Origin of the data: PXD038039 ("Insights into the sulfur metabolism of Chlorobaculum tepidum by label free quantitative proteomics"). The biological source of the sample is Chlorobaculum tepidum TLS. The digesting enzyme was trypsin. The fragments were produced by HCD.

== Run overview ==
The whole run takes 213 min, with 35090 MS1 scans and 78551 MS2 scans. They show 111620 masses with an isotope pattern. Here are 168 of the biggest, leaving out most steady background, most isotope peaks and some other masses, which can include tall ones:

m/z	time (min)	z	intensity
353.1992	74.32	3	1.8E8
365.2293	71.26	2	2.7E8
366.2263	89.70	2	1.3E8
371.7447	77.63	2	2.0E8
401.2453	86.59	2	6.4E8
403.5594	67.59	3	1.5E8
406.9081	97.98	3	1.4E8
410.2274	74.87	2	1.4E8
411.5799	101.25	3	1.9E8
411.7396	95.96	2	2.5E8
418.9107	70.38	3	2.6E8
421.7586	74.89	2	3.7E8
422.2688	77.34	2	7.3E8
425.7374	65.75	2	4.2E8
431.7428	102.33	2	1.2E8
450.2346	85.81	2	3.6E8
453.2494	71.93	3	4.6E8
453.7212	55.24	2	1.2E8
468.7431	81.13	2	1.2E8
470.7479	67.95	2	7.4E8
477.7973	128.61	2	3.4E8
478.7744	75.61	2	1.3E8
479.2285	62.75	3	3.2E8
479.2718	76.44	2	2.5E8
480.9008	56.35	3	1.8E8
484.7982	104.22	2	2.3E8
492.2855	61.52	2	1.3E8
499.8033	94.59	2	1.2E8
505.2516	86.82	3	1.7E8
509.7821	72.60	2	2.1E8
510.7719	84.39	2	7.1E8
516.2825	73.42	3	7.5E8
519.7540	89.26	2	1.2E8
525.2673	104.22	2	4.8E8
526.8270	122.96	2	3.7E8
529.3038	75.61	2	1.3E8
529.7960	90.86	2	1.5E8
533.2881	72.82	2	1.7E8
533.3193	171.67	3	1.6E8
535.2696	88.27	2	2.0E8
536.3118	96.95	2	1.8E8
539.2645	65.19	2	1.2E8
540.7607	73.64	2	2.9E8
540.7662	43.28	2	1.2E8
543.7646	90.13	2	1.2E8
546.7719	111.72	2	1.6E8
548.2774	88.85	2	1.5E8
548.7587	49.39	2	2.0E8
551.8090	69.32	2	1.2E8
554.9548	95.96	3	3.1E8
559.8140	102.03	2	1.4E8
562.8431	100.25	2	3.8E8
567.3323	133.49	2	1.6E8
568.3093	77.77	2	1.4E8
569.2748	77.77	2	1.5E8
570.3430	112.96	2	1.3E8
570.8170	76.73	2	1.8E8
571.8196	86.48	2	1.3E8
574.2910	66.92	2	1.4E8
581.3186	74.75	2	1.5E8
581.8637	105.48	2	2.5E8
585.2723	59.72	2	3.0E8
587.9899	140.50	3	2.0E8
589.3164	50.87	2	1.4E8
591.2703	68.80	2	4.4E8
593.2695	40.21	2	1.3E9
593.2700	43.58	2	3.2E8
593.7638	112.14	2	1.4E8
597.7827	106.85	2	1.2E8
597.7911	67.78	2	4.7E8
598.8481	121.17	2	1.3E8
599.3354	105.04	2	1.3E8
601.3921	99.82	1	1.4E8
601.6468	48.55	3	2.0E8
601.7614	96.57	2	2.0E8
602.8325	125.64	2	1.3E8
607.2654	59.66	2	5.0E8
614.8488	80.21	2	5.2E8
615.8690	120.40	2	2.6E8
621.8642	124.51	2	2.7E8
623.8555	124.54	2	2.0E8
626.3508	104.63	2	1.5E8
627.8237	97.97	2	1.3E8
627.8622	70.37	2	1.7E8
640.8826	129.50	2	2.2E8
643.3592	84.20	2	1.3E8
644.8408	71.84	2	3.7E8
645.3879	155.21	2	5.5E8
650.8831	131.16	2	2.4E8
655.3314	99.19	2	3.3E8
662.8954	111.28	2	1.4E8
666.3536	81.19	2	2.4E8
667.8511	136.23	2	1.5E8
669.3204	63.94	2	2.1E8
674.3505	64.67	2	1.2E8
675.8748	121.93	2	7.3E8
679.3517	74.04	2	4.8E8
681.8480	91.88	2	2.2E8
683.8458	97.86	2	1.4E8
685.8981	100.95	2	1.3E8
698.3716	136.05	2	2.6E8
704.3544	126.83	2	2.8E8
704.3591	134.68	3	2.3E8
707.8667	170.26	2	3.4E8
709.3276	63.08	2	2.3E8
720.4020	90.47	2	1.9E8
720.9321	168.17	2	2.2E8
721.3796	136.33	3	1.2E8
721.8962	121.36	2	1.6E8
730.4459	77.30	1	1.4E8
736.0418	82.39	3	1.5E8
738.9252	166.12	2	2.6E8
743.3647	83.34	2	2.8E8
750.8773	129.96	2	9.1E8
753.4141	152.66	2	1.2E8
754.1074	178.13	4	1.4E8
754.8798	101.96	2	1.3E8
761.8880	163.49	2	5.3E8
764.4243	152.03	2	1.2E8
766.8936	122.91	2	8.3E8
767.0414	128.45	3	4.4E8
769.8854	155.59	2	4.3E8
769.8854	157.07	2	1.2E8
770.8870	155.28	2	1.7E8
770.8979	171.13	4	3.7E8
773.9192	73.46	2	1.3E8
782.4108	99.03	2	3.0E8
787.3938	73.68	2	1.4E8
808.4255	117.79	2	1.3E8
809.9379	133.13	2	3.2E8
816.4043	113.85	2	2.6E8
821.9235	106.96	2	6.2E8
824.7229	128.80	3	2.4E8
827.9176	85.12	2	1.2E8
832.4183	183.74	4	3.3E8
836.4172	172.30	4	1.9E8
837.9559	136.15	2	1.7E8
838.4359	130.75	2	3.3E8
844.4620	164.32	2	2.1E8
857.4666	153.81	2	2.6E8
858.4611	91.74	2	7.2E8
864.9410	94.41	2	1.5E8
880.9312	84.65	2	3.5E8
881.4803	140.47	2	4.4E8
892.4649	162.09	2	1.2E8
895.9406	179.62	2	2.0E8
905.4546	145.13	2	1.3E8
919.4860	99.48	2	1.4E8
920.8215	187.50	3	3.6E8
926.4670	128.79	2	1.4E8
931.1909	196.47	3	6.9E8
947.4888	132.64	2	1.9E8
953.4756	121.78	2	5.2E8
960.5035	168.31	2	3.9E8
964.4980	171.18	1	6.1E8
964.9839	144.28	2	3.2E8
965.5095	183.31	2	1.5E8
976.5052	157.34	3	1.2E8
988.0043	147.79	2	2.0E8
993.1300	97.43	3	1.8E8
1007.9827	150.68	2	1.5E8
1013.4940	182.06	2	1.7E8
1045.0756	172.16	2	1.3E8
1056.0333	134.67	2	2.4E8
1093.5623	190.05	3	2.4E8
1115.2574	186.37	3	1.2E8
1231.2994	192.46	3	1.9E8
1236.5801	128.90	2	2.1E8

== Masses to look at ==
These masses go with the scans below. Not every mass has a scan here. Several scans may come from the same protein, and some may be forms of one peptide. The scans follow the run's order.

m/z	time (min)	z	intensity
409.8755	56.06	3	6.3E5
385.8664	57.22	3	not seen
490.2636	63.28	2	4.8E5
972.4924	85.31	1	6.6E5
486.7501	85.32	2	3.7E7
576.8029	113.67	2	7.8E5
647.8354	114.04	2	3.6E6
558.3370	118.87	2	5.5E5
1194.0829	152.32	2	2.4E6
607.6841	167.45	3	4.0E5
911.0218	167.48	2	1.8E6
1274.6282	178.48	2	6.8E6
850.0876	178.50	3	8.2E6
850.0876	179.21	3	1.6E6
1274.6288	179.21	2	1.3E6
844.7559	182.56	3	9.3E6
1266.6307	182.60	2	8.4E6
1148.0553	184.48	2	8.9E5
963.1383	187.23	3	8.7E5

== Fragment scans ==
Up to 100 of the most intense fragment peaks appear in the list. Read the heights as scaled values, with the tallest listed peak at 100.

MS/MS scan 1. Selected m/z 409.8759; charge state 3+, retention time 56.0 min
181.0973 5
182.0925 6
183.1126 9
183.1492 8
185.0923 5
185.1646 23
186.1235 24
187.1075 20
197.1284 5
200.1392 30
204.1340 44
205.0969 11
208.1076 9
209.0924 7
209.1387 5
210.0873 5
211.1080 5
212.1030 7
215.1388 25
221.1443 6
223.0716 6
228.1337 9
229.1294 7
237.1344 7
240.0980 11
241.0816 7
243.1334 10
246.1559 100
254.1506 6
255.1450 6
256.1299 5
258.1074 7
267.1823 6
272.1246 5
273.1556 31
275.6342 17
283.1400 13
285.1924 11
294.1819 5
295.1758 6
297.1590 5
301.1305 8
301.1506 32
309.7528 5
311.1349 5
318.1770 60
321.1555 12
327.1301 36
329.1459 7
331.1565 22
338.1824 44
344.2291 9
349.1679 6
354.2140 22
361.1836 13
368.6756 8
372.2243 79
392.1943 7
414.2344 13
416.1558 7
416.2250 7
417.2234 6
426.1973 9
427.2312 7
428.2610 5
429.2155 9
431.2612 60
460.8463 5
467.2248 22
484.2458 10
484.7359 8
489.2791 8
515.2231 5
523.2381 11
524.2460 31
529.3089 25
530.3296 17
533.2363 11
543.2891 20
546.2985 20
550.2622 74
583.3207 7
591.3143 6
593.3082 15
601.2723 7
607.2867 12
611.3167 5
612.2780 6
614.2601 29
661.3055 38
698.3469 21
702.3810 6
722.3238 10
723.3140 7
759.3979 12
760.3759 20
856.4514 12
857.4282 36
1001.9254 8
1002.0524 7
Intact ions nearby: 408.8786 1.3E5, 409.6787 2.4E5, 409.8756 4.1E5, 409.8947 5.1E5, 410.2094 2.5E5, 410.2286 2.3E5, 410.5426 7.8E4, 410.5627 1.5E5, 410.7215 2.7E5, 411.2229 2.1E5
Ion assignments: 181.0973 (y3^2) | 215.1388 (a2) | 229.1294 (y2-17) | 243.1334 (b2) | 246.1559 (y2) | 331.1565 (y5^2) | 361.1836 (y3) | 416.1558 (internal-HYD) | 429.2155 (y7^2) | 484.2458 (y8-18^2) | 484.7359 (y8-17^2) | 515.2231 (internal-VHYD) | 524.2460 (y4) | 612.2780 (internal-PVHYD) | 661.3055 (y5) | 760.3759 (y6) | 857.4282 (y7)
Hits:
1. LEQPVHYDAR, 99%
From: Helicase HerA central domain-containing protein (CT1094, Q8KDF6)
Another precursor seems to contribute: SGKVPGGDVINGK, 3+, precursor 409.89. Ions: 204.1340 (y2) | 273.1556 (b3) | 318.1770 (y3) | 372.2243 (b4) | 431.2612 (y4) | 530.3296 (y5) | 583.3207 (b7) | 698.3469 (b8) | 702.3810 (y7) | 759.3979 (y8) | 856.4514 (y9)

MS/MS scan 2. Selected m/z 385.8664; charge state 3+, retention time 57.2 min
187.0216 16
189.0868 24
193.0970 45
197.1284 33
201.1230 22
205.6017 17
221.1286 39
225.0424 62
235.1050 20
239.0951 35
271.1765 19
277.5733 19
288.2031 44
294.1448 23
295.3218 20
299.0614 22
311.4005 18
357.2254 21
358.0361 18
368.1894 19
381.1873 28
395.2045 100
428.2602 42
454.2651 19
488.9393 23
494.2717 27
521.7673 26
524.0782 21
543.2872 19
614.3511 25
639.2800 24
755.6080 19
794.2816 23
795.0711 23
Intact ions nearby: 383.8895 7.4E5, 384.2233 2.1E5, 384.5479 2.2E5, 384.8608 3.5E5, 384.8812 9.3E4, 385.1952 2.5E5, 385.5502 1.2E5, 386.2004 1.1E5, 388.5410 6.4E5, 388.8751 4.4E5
Ion assignments: none made
Hits: no peptide assigned

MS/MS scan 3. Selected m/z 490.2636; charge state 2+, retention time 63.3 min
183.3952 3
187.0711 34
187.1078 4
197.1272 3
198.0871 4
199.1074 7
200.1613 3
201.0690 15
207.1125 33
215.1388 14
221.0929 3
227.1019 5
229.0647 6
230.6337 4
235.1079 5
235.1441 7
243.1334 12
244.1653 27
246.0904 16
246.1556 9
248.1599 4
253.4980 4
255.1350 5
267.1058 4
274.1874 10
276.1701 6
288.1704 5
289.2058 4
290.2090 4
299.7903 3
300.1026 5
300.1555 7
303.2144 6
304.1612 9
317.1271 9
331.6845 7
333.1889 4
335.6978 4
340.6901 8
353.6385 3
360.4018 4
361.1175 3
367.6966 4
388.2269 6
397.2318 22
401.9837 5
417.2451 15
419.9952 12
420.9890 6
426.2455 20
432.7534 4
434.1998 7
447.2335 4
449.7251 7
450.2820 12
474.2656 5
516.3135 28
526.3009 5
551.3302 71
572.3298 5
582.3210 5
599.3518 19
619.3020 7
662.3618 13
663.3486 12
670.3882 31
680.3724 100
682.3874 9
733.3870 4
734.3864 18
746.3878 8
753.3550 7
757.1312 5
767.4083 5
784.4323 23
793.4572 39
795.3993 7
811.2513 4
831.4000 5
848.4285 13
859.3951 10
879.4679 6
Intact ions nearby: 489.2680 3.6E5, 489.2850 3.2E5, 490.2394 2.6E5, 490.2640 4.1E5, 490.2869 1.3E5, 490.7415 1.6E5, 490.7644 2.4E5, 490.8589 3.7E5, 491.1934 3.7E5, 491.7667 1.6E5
Ion assignments: 187.0711 (b2) | 276.1701 (y4^2) | 300.1555 (b3) | 303.2144 (y2) | 331.6845 (y5-18^2) | 340.6901 (y5^2) | 388.2269 (y6-18^2) | 397.2318 (y6^2) | 432.7534 (y7^2) | 450.2820 (y3) | 551.3302 (y4) | 662.3618 (y5-18) | 663.3486 (y5-17) | 680.3724 (y5) | 793.4572 (y6)
Hits:
1. DALETFKR, 99%
From: Magnesium transporter MgtE (mgtE, Q8KBD4)

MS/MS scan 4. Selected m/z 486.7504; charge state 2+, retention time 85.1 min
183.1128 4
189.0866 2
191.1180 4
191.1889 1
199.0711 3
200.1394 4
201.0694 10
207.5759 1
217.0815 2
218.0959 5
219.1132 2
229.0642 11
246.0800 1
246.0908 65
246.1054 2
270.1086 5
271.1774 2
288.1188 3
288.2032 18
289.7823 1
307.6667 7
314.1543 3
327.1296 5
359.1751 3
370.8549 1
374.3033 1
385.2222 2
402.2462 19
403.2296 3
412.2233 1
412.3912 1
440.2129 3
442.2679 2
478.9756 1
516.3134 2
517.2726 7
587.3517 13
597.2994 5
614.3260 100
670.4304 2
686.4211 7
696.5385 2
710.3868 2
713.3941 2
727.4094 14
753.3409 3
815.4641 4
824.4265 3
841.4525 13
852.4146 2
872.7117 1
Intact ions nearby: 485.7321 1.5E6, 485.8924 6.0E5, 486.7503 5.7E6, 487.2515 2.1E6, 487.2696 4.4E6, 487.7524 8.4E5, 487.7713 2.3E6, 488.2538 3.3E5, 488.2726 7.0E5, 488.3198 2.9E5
Ion assignments: 218.0959 (a2) | 229.0642 (b2-17) | 246.0908 (b2) | 271.1774 (y2-17) | 288.2032 (y2) | 307.6667 (y5^2) | 327.1296 (internal-PDN) | 359.1751 (b3) | 385.2222 (y3-17) | 402.2462 (y3) | 412.2233 (y7-18^2) | 440.2129 (internal-NIPD) | 517.2726 (y4) | 597.2994 (y5-17) | 614.3260 (y5) | 710.3868 (y6-17) | 727.4094 (y6) | 824.4265 (y7-17) | 841.4525 (y7)
Hits:
1. MNIPDNLR, 99%
From: Glycine cleavage system H protein (gcvH, Q8KC04)
Another precursor seems to contribute: ASEVALDLR, 2+, precursor 487.27. Ions: 288.1188 (b3) | 403.2296 (y3) | 516.3134 (y4) | 587.3517 (y5) | 686.4211 (y6) | 815.4641 (y7)

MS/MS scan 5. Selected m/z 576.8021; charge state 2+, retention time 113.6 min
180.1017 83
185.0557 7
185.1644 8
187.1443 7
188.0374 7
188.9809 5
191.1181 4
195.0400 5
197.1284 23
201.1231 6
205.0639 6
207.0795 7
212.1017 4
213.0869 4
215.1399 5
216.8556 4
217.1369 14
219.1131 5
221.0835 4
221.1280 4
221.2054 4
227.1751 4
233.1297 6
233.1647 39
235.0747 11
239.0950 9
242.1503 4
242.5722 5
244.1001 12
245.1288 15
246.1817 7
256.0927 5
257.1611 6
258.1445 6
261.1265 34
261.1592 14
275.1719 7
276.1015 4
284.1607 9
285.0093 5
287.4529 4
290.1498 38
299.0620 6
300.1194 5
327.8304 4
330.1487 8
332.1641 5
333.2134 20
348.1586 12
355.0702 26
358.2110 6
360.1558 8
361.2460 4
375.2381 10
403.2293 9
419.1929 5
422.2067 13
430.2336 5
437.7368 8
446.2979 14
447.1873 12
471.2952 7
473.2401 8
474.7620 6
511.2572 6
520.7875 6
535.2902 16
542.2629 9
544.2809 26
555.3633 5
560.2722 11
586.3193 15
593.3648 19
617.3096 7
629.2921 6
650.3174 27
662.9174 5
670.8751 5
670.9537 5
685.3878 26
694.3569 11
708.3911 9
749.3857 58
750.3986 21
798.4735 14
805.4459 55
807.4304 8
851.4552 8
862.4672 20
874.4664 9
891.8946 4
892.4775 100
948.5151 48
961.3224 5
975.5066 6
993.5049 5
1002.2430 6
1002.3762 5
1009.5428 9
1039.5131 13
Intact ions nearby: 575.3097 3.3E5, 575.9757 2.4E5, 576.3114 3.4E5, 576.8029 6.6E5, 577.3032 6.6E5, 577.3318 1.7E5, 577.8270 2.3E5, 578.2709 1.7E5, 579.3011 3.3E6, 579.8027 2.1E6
Ion assignments: 197.1284 (b2-64) | 233.1297 (a2) | 246.1817 (y2) | 261.1265 (b2) | 284.1607 (b3-64) | 300.1194 (internal-SPD) | 330.1487 (b3-18) | 333.2134 (y3) | 348.1586 (b3) | 360.1558 (internal-PDF) | 403.2293 (y7^2) | 437.7368 (y8-18^2) | 446.2979 (y4) | 447.1873 (internal-SPDF) | 473.2401 (internal-PDFL) | 511.2572 (y9-18^2) | 560.2722 (internal-PDFLS) | 593.3648 (y5) | 708.3911 (y6) | 805.4459 (y7) | 874.4664 (y8-18) | 892.4775 (y8) | 1039.5131 (y9)
Hits:
1. LM[Oxidation]SPDFLSVK, 99%
From: Magnesium transporter MgtE (mgtE, Q8KBD4)
Another precursor seems to contribute: AAFIVDLM[Oxidation]QK, 2+, precursor 576.31. Ions: 275.1719 (y2) | 290.1498 (b3) | 422.2067 (y3) | 535.2902 (y4) | 650.3174 (y5) | 749.3857 (y6) | 862.4672 (y7) | 1009.5428 (y8)

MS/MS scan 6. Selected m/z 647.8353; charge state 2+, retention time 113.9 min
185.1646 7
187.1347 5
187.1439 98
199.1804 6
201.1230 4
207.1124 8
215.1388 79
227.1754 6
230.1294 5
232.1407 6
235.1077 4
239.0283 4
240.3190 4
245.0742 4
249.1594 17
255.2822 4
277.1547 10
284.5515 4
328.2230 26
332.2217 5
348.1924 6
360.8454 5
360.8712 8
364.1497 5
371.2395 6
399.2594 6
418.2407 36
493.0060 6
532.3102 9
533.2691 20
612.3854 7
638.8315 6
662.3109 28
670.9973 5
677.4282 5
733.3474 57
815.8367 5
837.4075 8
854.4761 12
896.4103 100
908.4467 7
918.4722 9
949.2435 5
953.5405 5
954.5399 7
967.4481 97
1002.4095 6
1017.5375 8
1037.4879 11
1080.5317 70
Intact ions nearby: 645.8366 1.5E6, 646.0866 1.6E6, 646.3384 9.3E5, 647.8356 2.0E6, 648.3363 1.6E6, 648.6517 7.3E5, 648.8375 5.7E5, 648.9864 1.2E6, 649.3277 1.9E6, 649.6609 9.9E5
Ion assignments: 187.1439 (a2) | 199.1804 (internal-LL-28) | 207.1124 (internal-AY-28) | 215.1388 (b2) | 227.1754 (internal-LL) | 232.1407 (y2) | 235.1077 (internal-AY) | 328.2230 (b3) | 348.1924 (internal-LAY) | 364.1497 (internal-YAE) | 399.2594 (b4) | 418.2407 (y4) | 533.2691 (y5) | 638.8315 (p-18^2) | 662.3109 (y6) | 733.3474 (y7) | 896.4103 (y8) | 967.4481 (y9) | 1080.5317 (y10)
Hits:
1. TLLAYAEDSVGR, 99%
From: Magnesium transporter MgtE (mgtE, Q8KBD4)

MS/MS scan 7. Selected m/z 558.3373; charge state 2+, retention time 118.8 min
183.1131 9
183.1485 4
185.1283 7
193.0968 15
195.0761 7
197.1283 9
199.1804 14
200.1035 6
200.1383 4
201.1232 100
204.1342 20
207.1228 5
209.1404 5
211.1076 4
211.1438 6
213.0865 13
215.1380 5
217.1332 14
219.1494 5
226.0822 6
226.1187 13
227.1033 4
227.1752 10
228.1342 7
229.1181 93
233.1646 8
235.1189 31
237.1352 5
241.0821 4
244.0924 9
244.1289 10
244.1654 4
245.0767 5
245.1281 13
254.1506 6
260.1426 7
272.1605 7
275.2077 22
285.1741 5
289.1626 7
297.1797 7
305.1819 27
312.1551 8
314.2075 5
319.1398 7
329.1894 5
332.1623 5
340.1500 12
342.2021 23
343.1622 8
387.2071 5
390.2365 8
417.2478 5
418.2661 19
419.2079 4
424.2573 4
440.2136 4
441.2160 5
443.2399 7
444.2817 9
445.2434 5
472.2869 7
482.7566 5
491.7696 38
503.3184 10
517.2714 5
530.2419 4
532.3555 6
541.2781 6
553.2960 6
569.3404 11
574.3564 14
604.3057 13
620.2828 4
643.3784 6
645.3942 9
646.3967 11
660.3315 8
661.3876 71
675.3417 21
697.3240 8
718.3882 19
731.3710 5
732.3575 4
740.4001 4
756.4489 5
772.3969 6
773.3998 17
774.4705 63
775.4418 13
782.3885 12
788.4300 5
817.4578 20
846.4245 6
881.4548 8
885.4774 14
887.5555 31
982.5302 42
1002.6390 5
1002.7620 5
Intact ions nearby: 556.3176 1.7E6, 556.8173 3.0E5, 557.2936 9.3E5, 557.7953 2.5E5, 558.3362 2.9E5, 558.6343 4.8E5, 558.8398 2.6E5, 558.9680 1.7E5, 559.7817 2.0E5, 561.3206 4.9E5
Ion assignments: 201.1232 (a2) | 211.1076 (b2-18) | 229.1181 (b2) | 254.1506 (internal-LSA-18) | 272.1605 (internal-LSA) | 275.2077 (y2) | 314.2075 (a3) | 342.2021 (b3) | 390.2365 (y3) | 444.2817 (y8^2) | 503.3184 (y4) | 574.3564 (y5) | 643.3784 (y6-18) | 661.3876 (y6) | 774.4705 (y7) | 887.5555 (y8)
Hits:
1. DLLLSALDKK, 99%
From: Magnesium transporter MgtE (mgtE, Q8KBD4)
Another precursor seems to contribute: GNFIMKPPLASVENR, 3+, precursor 558.30. Ions: 289.1626 (y2) | 319.1398 (b3) | 517.2714 (y4) | 604.3057 (y5) | 675.3417 (y6) | 788.4300 (y7) | 885.4774 (y8) | 982.5302 (y9)

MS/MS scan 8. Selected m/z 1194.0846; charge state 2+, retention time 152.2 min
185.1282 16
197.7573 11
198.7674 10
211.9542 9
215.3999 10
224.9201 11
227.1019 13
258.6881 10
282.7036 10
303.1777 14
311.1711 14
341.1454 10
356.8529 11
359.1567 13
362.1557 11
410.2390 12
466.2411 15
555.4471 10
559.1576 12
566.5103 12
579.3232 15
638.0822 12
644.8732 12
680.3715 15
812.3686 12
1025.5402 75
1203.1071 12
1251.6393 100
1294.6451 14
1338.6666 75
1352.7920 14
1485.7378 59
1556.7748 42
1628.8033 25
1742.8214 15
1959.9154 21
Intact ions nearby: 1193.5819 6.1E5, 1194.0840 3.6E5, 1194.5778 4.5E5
Ion assignments: none made
Hits: none found

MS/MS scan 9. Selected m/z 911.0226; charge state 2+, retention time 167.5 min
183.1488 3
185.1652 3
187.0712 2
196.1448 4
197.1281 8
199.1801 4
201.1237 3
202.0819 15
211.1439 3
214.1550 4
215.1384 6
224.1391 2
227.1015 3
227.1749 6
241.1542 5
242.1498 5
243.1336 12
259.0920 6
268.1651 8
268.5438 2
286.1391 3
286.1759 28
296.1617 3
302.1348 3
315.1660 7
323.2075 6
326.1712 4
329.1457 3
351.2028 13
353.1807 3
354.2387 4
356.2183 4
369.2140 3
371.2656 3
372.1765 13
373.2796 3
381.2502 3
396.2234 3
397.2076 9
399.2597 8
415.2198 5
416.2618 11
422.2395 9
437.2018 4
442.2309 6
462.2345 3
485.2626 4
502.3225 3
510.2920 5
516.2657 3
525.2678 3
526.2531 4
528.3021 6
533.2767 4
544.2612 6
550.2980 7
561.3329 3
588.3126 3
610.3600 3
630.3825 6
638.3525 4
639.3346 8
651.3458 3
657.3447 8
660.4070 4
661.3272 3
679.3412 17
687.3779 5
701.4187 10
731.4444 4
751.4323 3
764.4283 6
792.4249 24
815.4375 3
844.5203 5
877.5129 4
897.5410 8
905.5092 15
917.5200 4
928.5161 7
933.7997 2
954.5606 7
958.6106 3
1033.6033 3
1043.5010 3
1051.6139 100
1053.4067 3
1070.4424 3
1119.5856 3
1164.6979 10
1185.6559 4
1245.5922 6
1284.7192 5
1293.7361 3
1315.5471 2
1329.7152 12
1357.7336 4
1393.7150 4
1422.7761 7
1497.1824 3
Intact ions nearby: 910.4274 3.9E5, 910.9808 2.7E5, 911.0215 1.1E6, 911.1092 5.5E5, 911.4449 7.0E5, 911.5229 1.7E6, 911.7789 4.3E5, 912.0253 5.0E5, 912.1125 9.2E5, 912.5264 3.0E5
Ion assignments: 268.1651 (b3-18) | 286.1759 (b3) | 329.1457 (internal-AQE) | 351.2028 (internal-PGPV) | 356.2183 (internal-LLE) | 371.2656 (a4) | 372.1765 (internal-LEE) | 373.2796 (y3) | 381.2502 (b4-18) | 396.2234 (internal-PVAQ) | 397.2076 (internal-ELPG) | 399.2597 (b4) | 422.2395 (internal-PGPVA) | 442.2309 (internal-AQEL) | 485.2626 (internal-LLEE) | 502.3225 (y4) | 510.2920 (b5-18) | 525.2678 (internal-PVAQE) | 528.3021 (b5) | 550.2980 (internal-PGPVAQ) | 630.3825 (y5) | 638.3525 (internal-PVAQEL) | 639.3346 (b6-18) | 657.3447 (b6) | 701.4187 (y6) | 897.5410 (y8) | 954.5606 (y9) | 1033.6033 (y10-18) | 1051.6139 (y10) | 1164.6979 (y11) | 1293.7361 (y12) | 1422.7761 (y13)
Hits:
1. TALLEELPGPVAQELIK, 95%
From: Magnesium transporter MgtE (mgtE, Q8KBD4)

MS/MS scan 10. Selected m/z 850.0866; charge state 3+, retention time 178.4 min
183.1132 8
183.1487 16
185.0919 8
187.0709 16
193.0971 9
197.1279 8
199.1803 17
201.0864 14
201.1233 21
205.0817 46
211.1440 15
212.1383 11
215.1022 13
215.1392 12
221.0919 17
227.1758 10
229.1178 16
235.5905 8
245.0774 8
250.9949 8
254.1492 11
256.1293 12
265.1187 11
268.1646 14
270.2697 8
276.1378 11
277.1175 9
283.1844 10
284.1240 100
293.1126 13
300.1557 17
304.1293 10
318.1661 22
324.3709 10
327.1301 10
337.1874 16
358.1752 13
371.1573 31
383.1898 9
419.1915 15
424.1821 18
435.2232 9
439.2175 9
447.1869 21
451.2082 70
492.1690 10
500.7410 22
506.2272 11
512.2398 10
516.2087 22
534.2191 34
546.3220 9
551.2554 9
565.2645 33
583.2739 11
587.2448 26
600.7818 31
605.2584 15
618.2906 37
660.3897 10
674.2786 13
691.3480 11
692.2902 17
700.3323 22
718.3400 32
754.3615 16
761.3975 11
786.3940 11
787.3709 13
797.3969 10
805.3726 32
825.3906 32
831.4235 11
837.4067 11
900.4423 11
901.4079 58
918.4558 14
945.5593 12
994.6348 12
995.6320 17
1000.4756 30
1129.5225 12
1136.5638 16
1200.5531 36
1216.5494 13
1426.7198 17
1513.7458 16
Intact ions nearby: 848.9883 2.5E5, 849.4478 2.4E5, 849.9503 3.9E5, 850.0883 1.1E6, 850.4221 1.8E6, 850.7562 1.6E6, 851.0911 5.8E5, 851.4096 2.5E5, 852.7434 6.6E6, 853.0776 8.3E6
Ion assignments: 187.0709 (y2-18) | 205.0817 (y2) | 212.1383 (b2-64) | 256.1293 (internal-SPA) | 276.1378 (b2) | 284.1240 (internal-PAD) | 300.1557 (y3-18) | 318.1661 (y3) | 327.1301 (internal-DNP) | 358.1752 (b6^2) | 371.1573 (internal-SPAD) | 383.1898 (internal-PADV) | 435.2232 (internal-YSAL) | 447.1869 (internal-PADY) | 451.2082 (b8^2) | 500.7410 (b9^2) | 534.2191 (internal-PADYS) | 565.2645 (b10^2) | 583.2739 (internal-PADVEA) | 600.7818 (b11^2) | 605.2584 (internal-PADYSA) | 618.2906 (b5) | 797.3969 (b15-17^2) | 837.4067 (b8-64) | 901.4079 (b8) | 1000.4756 (b9) | 1129.5225 (b10) | 1136.5638 (b11-64) | 1200.5531 (b11) | 1426.7198 (b13) | 1513.7458 (b14)
Hits:
1. M[Oxidation]KLDNPADVEALLSPADYSALIGE, 99%
From: Glycine cleavage system H protein (gcvH, Q8KC04)

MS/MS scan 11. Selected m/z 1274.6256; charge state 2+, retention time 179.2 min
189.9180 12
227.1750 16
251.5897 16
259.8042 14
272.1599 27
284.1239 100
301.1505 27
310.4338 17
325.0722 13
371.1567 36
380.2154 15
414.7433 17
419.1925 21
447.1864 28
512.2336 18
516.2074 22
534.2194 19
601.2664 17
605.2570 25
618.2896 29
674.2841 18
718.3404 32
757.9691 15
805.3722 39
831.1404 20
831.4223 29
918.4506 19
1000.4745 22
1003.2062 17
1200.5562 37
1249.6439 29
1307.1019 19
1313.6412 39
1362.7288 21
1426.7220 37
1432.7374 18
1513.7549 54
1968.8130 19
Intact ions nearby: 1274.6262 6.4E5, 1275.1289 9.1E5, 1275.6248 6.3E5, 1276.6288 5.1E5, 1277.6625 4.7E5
The same neutral mass as scan 10, in a different charge state. Recurring here: that scan's b5, b9, b11, b13 and b14.
Ion assignments: 272.1599 (internal-SAL) | 284.1239 (internal-PAD) | 371.1567 (internal-SPAD) | 447.1864 (internal-PADY) | 512.2336 (internal-PADVE) | 534.2194 (internal-PADYS) | 601.2664 (b5-17) | 605.2570 (internal-PADYSA) | 618.2896 (b5) | 1000.4745 (b9) | 1200.5562 (b11) | 1249.6439 (b12-64) | 1313.6412 (b12) | 1362.7288 (b13-64) | 1426.7220 (b13) | 1513.7549 (b14)
Hits:
1. M[Oxidation]KLDNPADVEALLSPADYSALIGE, 90%
From: Glycine cleavage system H protein (gcvH, Q8KC04)

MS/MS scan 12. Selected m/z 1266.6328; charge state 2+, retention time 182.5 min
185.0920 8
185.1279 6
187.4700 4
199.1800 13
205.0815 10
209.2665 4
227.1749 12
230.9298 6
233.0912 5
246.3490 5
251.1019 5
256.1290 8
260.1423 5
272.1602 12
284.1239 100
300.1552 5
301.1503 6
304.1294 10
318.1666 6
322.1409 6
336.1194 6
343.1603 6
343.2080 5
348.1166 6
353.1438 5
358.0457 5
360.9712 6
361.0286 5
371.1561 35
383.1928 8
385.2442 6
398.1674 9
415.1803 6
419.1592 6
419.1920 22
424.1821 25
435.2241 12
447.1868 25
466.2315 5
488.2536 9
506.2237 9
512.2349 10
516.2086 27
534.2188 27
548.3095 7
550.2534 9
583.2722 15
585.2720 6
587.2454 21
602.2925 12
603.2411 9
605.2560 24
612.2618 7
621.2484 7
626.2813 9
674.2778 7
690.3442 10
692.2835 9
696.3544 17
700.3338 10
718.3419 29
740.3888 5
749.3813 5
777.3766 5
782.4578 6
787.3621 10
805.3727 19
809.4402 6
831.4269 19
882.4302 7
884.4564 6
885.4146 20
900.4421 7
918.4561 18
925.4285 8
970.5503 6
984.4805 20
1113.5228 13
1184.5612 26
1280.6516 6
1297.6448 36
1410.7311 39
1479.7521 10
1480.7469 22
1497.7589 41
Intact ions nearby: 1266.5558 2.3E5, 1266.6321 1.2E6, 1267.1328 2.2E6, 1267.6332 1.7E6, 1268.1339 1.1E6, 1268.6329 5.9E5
Against scan 11, the neutral mass is about 15.99 Da lighter. Moved by the same mass: that scan's b5 to 602.2925, b9 to 984.4805, b11 to 1184.5612, b12 to 1297.6448, b13 to 1410.7311.
Ion assignments: 205.0815 (y2) | 256.1290 (internal-SPA) | 260.1423 (b2) | 272.1602 (internal-SAL) | 284.1239 (internal-PAD) | 300.1552 (y3-18) | 304.1294 (internal-YSA-18) | 318.1666 (y3) | 322.1409 (internal-YSA) | 343.1603 (internal-LDN) | 371.1561 (internal-SPAD) | 383.1928 (internal-PADV) | 385.2442 (internal-ALLS) | 398.1674 (internal-DNPA) | 415.1803 (internal-ADVE) | 435.2241 (internal-YSAL) | 447.1868 (internal-PADY) | 488.2536 (b4) | 512.2349 (internal-PADVE) | 534.2188 (internal-PADYS) | 583.2722 (internal-PADVEA) | 585.2720 (b5-17) | 602.2925 (b5) | 605.2560 (internal-PADYSA) | 749.3813 (b14^2) | 882.4302 (b17-17^2) | 885.4146 (b8) | 984.4805 (b9) | 1113.5228 (b10) | 1184.5612 (b11) | 1297.6448 (b12) | 1410.7311 (b13) | 1479.7521 (b14-18) | 1497.7589 (b14)
Hits:
1. MKLDNPADVEALLSPADYSALIGE, 99%
From: Glycine cleavage system H protein (gcvH, Q8KC04)

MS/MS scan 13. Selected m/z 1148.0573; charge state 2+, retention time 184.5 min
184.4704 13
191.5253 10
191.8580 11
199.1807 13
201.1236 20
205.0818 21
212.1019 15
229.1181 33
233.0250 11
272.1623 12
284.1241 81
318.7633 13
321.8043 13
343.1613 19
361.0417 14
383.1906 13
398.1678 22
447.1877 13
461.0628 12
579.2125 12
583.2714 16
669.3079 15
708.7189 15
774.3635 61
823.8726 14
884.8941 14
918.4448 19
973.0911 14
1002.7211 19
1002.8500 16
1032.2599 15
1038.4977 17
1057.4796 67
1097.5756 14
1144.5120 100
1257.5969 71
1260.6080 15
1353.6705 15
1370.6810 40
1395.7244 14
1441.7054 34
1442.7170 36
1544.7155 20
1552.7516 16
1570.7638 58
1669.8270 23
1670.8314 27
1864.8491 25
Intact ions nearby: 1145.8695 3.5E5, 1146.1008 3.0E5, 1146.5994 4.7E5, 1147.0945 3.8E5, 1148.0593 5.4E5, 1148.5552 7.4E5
Ion assignments: 201.1236 (a2) | 205.0818 (y2) | 212.1019 (internal-NP) | 229.1181 (b2) | 272.1623 (internal-SAL) | 284.1241 (internal-PAD) | 343.1613 (b3) | 383.1906 (internal-PADV) | 398.1678 (internal-DNPA) | 583.2714 (internal-PADVEA) | 1057.4796 (y10) | 1144.5120 (y11) | 1257.5969 (y12) | 1370.6810 (y13) | 1441.7054 (y14) | 1442.7170 (y14 M+1) | 1552.7516 (y15-18) | 1570.7638 (y15) | 1669.8270 (y16) | 1670.8314 (y16 M+1) | 1864.8491 (b18)
Hits:
1. LDNPADVEALLSPADYSALIGE plus a sodium ion in place of a proton (+21.982 Da), site not determined, 90%
From: Glycine cleavage system H protein (gcvH, Q8KC04)

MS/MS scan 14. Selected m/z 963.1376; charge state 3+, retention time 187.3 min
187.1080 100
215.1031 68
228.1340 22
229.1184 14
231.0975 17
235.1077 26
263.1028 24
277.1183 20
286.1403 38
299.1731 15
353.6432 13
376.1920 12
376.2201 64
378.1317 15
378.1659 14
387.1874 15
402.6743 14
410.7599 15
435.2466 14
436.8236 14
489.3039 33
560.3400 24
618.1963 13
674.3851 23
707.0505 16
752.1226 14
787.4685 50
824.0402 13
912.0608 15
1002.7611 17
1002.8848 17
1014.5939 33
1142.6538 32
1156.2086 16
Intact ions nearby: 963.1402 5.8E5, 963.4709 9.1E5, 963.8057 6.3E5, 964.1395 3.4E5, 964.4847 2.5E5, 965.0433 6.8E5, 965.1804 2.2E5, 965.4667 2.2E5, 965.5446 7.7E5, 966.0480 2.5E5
Ion assignments: 187.1080 (a2) | 215.1031 (b2) | 228.1340 (internal-NL) | 229.1184 (internal-LD) | 231.0975 (internal-TE) | 235.1077 (internal-DF-28) | 263.1028 (internal-DF) | 277.1183 (internal-FE) | 286.1403 (b3) | 299.1731 (internal-LNA) | 376.2201 (y3) | 378.1317 (internal-DFD) | 378.1659 (internal-ETF) | 387.1874 (b4) | 489.3039 (y4) | 560.3400 (y5) | 674.3851 (y6) | 787.4685 (y7) | 1014.5939 (y9) | 1142.6538 (y10)
Hits:
1. DVATETFEYLDFDAQQNLLNALTQK, 90%
From: Magnesium transporter MgtE (mgtE, Q8KBD4)

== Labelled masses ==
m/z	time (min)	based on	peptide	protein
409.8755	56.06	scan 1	LEQPVHYDAR	Helicase HerA central domain-containing protein (Q8KDF6)
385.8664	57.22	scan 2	unknown	-
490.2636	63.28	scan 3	DALETFKR	mgtE
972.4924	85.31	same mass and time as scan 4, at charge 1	MNIPDNLR	gcvH
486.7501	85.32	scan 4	MNIPDNLR	gcvH
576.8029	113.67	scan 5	LM[Oxidation]SPDFLSVK	mgtE
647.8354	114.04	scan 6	TLLAYAEDSVGR	mgtE
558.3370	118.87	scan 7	DLLLSALDKK	mgtE
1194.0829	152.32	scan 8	unknown	-
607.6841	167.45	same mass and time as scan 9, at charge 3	TALLEELPGPVAQELIK	mgtE
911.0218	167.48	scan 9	TALLEELPGPVAQELIK	mgtE
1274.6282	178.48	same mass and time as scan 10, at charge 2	M[Oxidation]KLDNPADVEALLSPADYSALIGE	gcvH
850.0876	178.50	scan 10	M[Oxidation]KLDNPADVEALLSPADYSALIGE	gcvH
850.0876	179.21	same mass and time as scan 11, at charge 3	M[Oxidation]KLDNPADVEALLSPADYSALIGE	gcvH
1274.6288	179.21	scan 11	M[Oxidation]KLDNPADVEALLSPADYSALIGE	gcvH
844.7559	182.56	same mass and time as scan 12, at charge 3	MKLDNPADVEALLSPADYSALIGE	gcvH
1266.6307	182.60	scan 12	MKLDNPADVEALLSPADYSALIGE	gcvH
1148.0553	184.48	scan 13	LDNPADVEALLSPADYSALIGE with a sodium ion in place of a proton (+21.982 Da); the site is not settled	gcvH
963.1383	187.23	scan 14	DVATETFEYLDFDAQQNLLNALTQK	mgtE

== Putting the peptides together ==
- Scans 3, 5, 6, 7, 9 and 14: 6 peptides of Magnesium transporter MgtE (mgtE, Q8KBD4). These scans cover residues 56-80, 95-111, 123-144, 186-195 and 216-223 of its 460 residues.
- Scans 4, 10, 11, 12 and 13: 3 peptides of Glycine cleavage system H protein (gcvH, Q8KC04). These scans cover residues 1-8 and 104-127 of its 127 residues.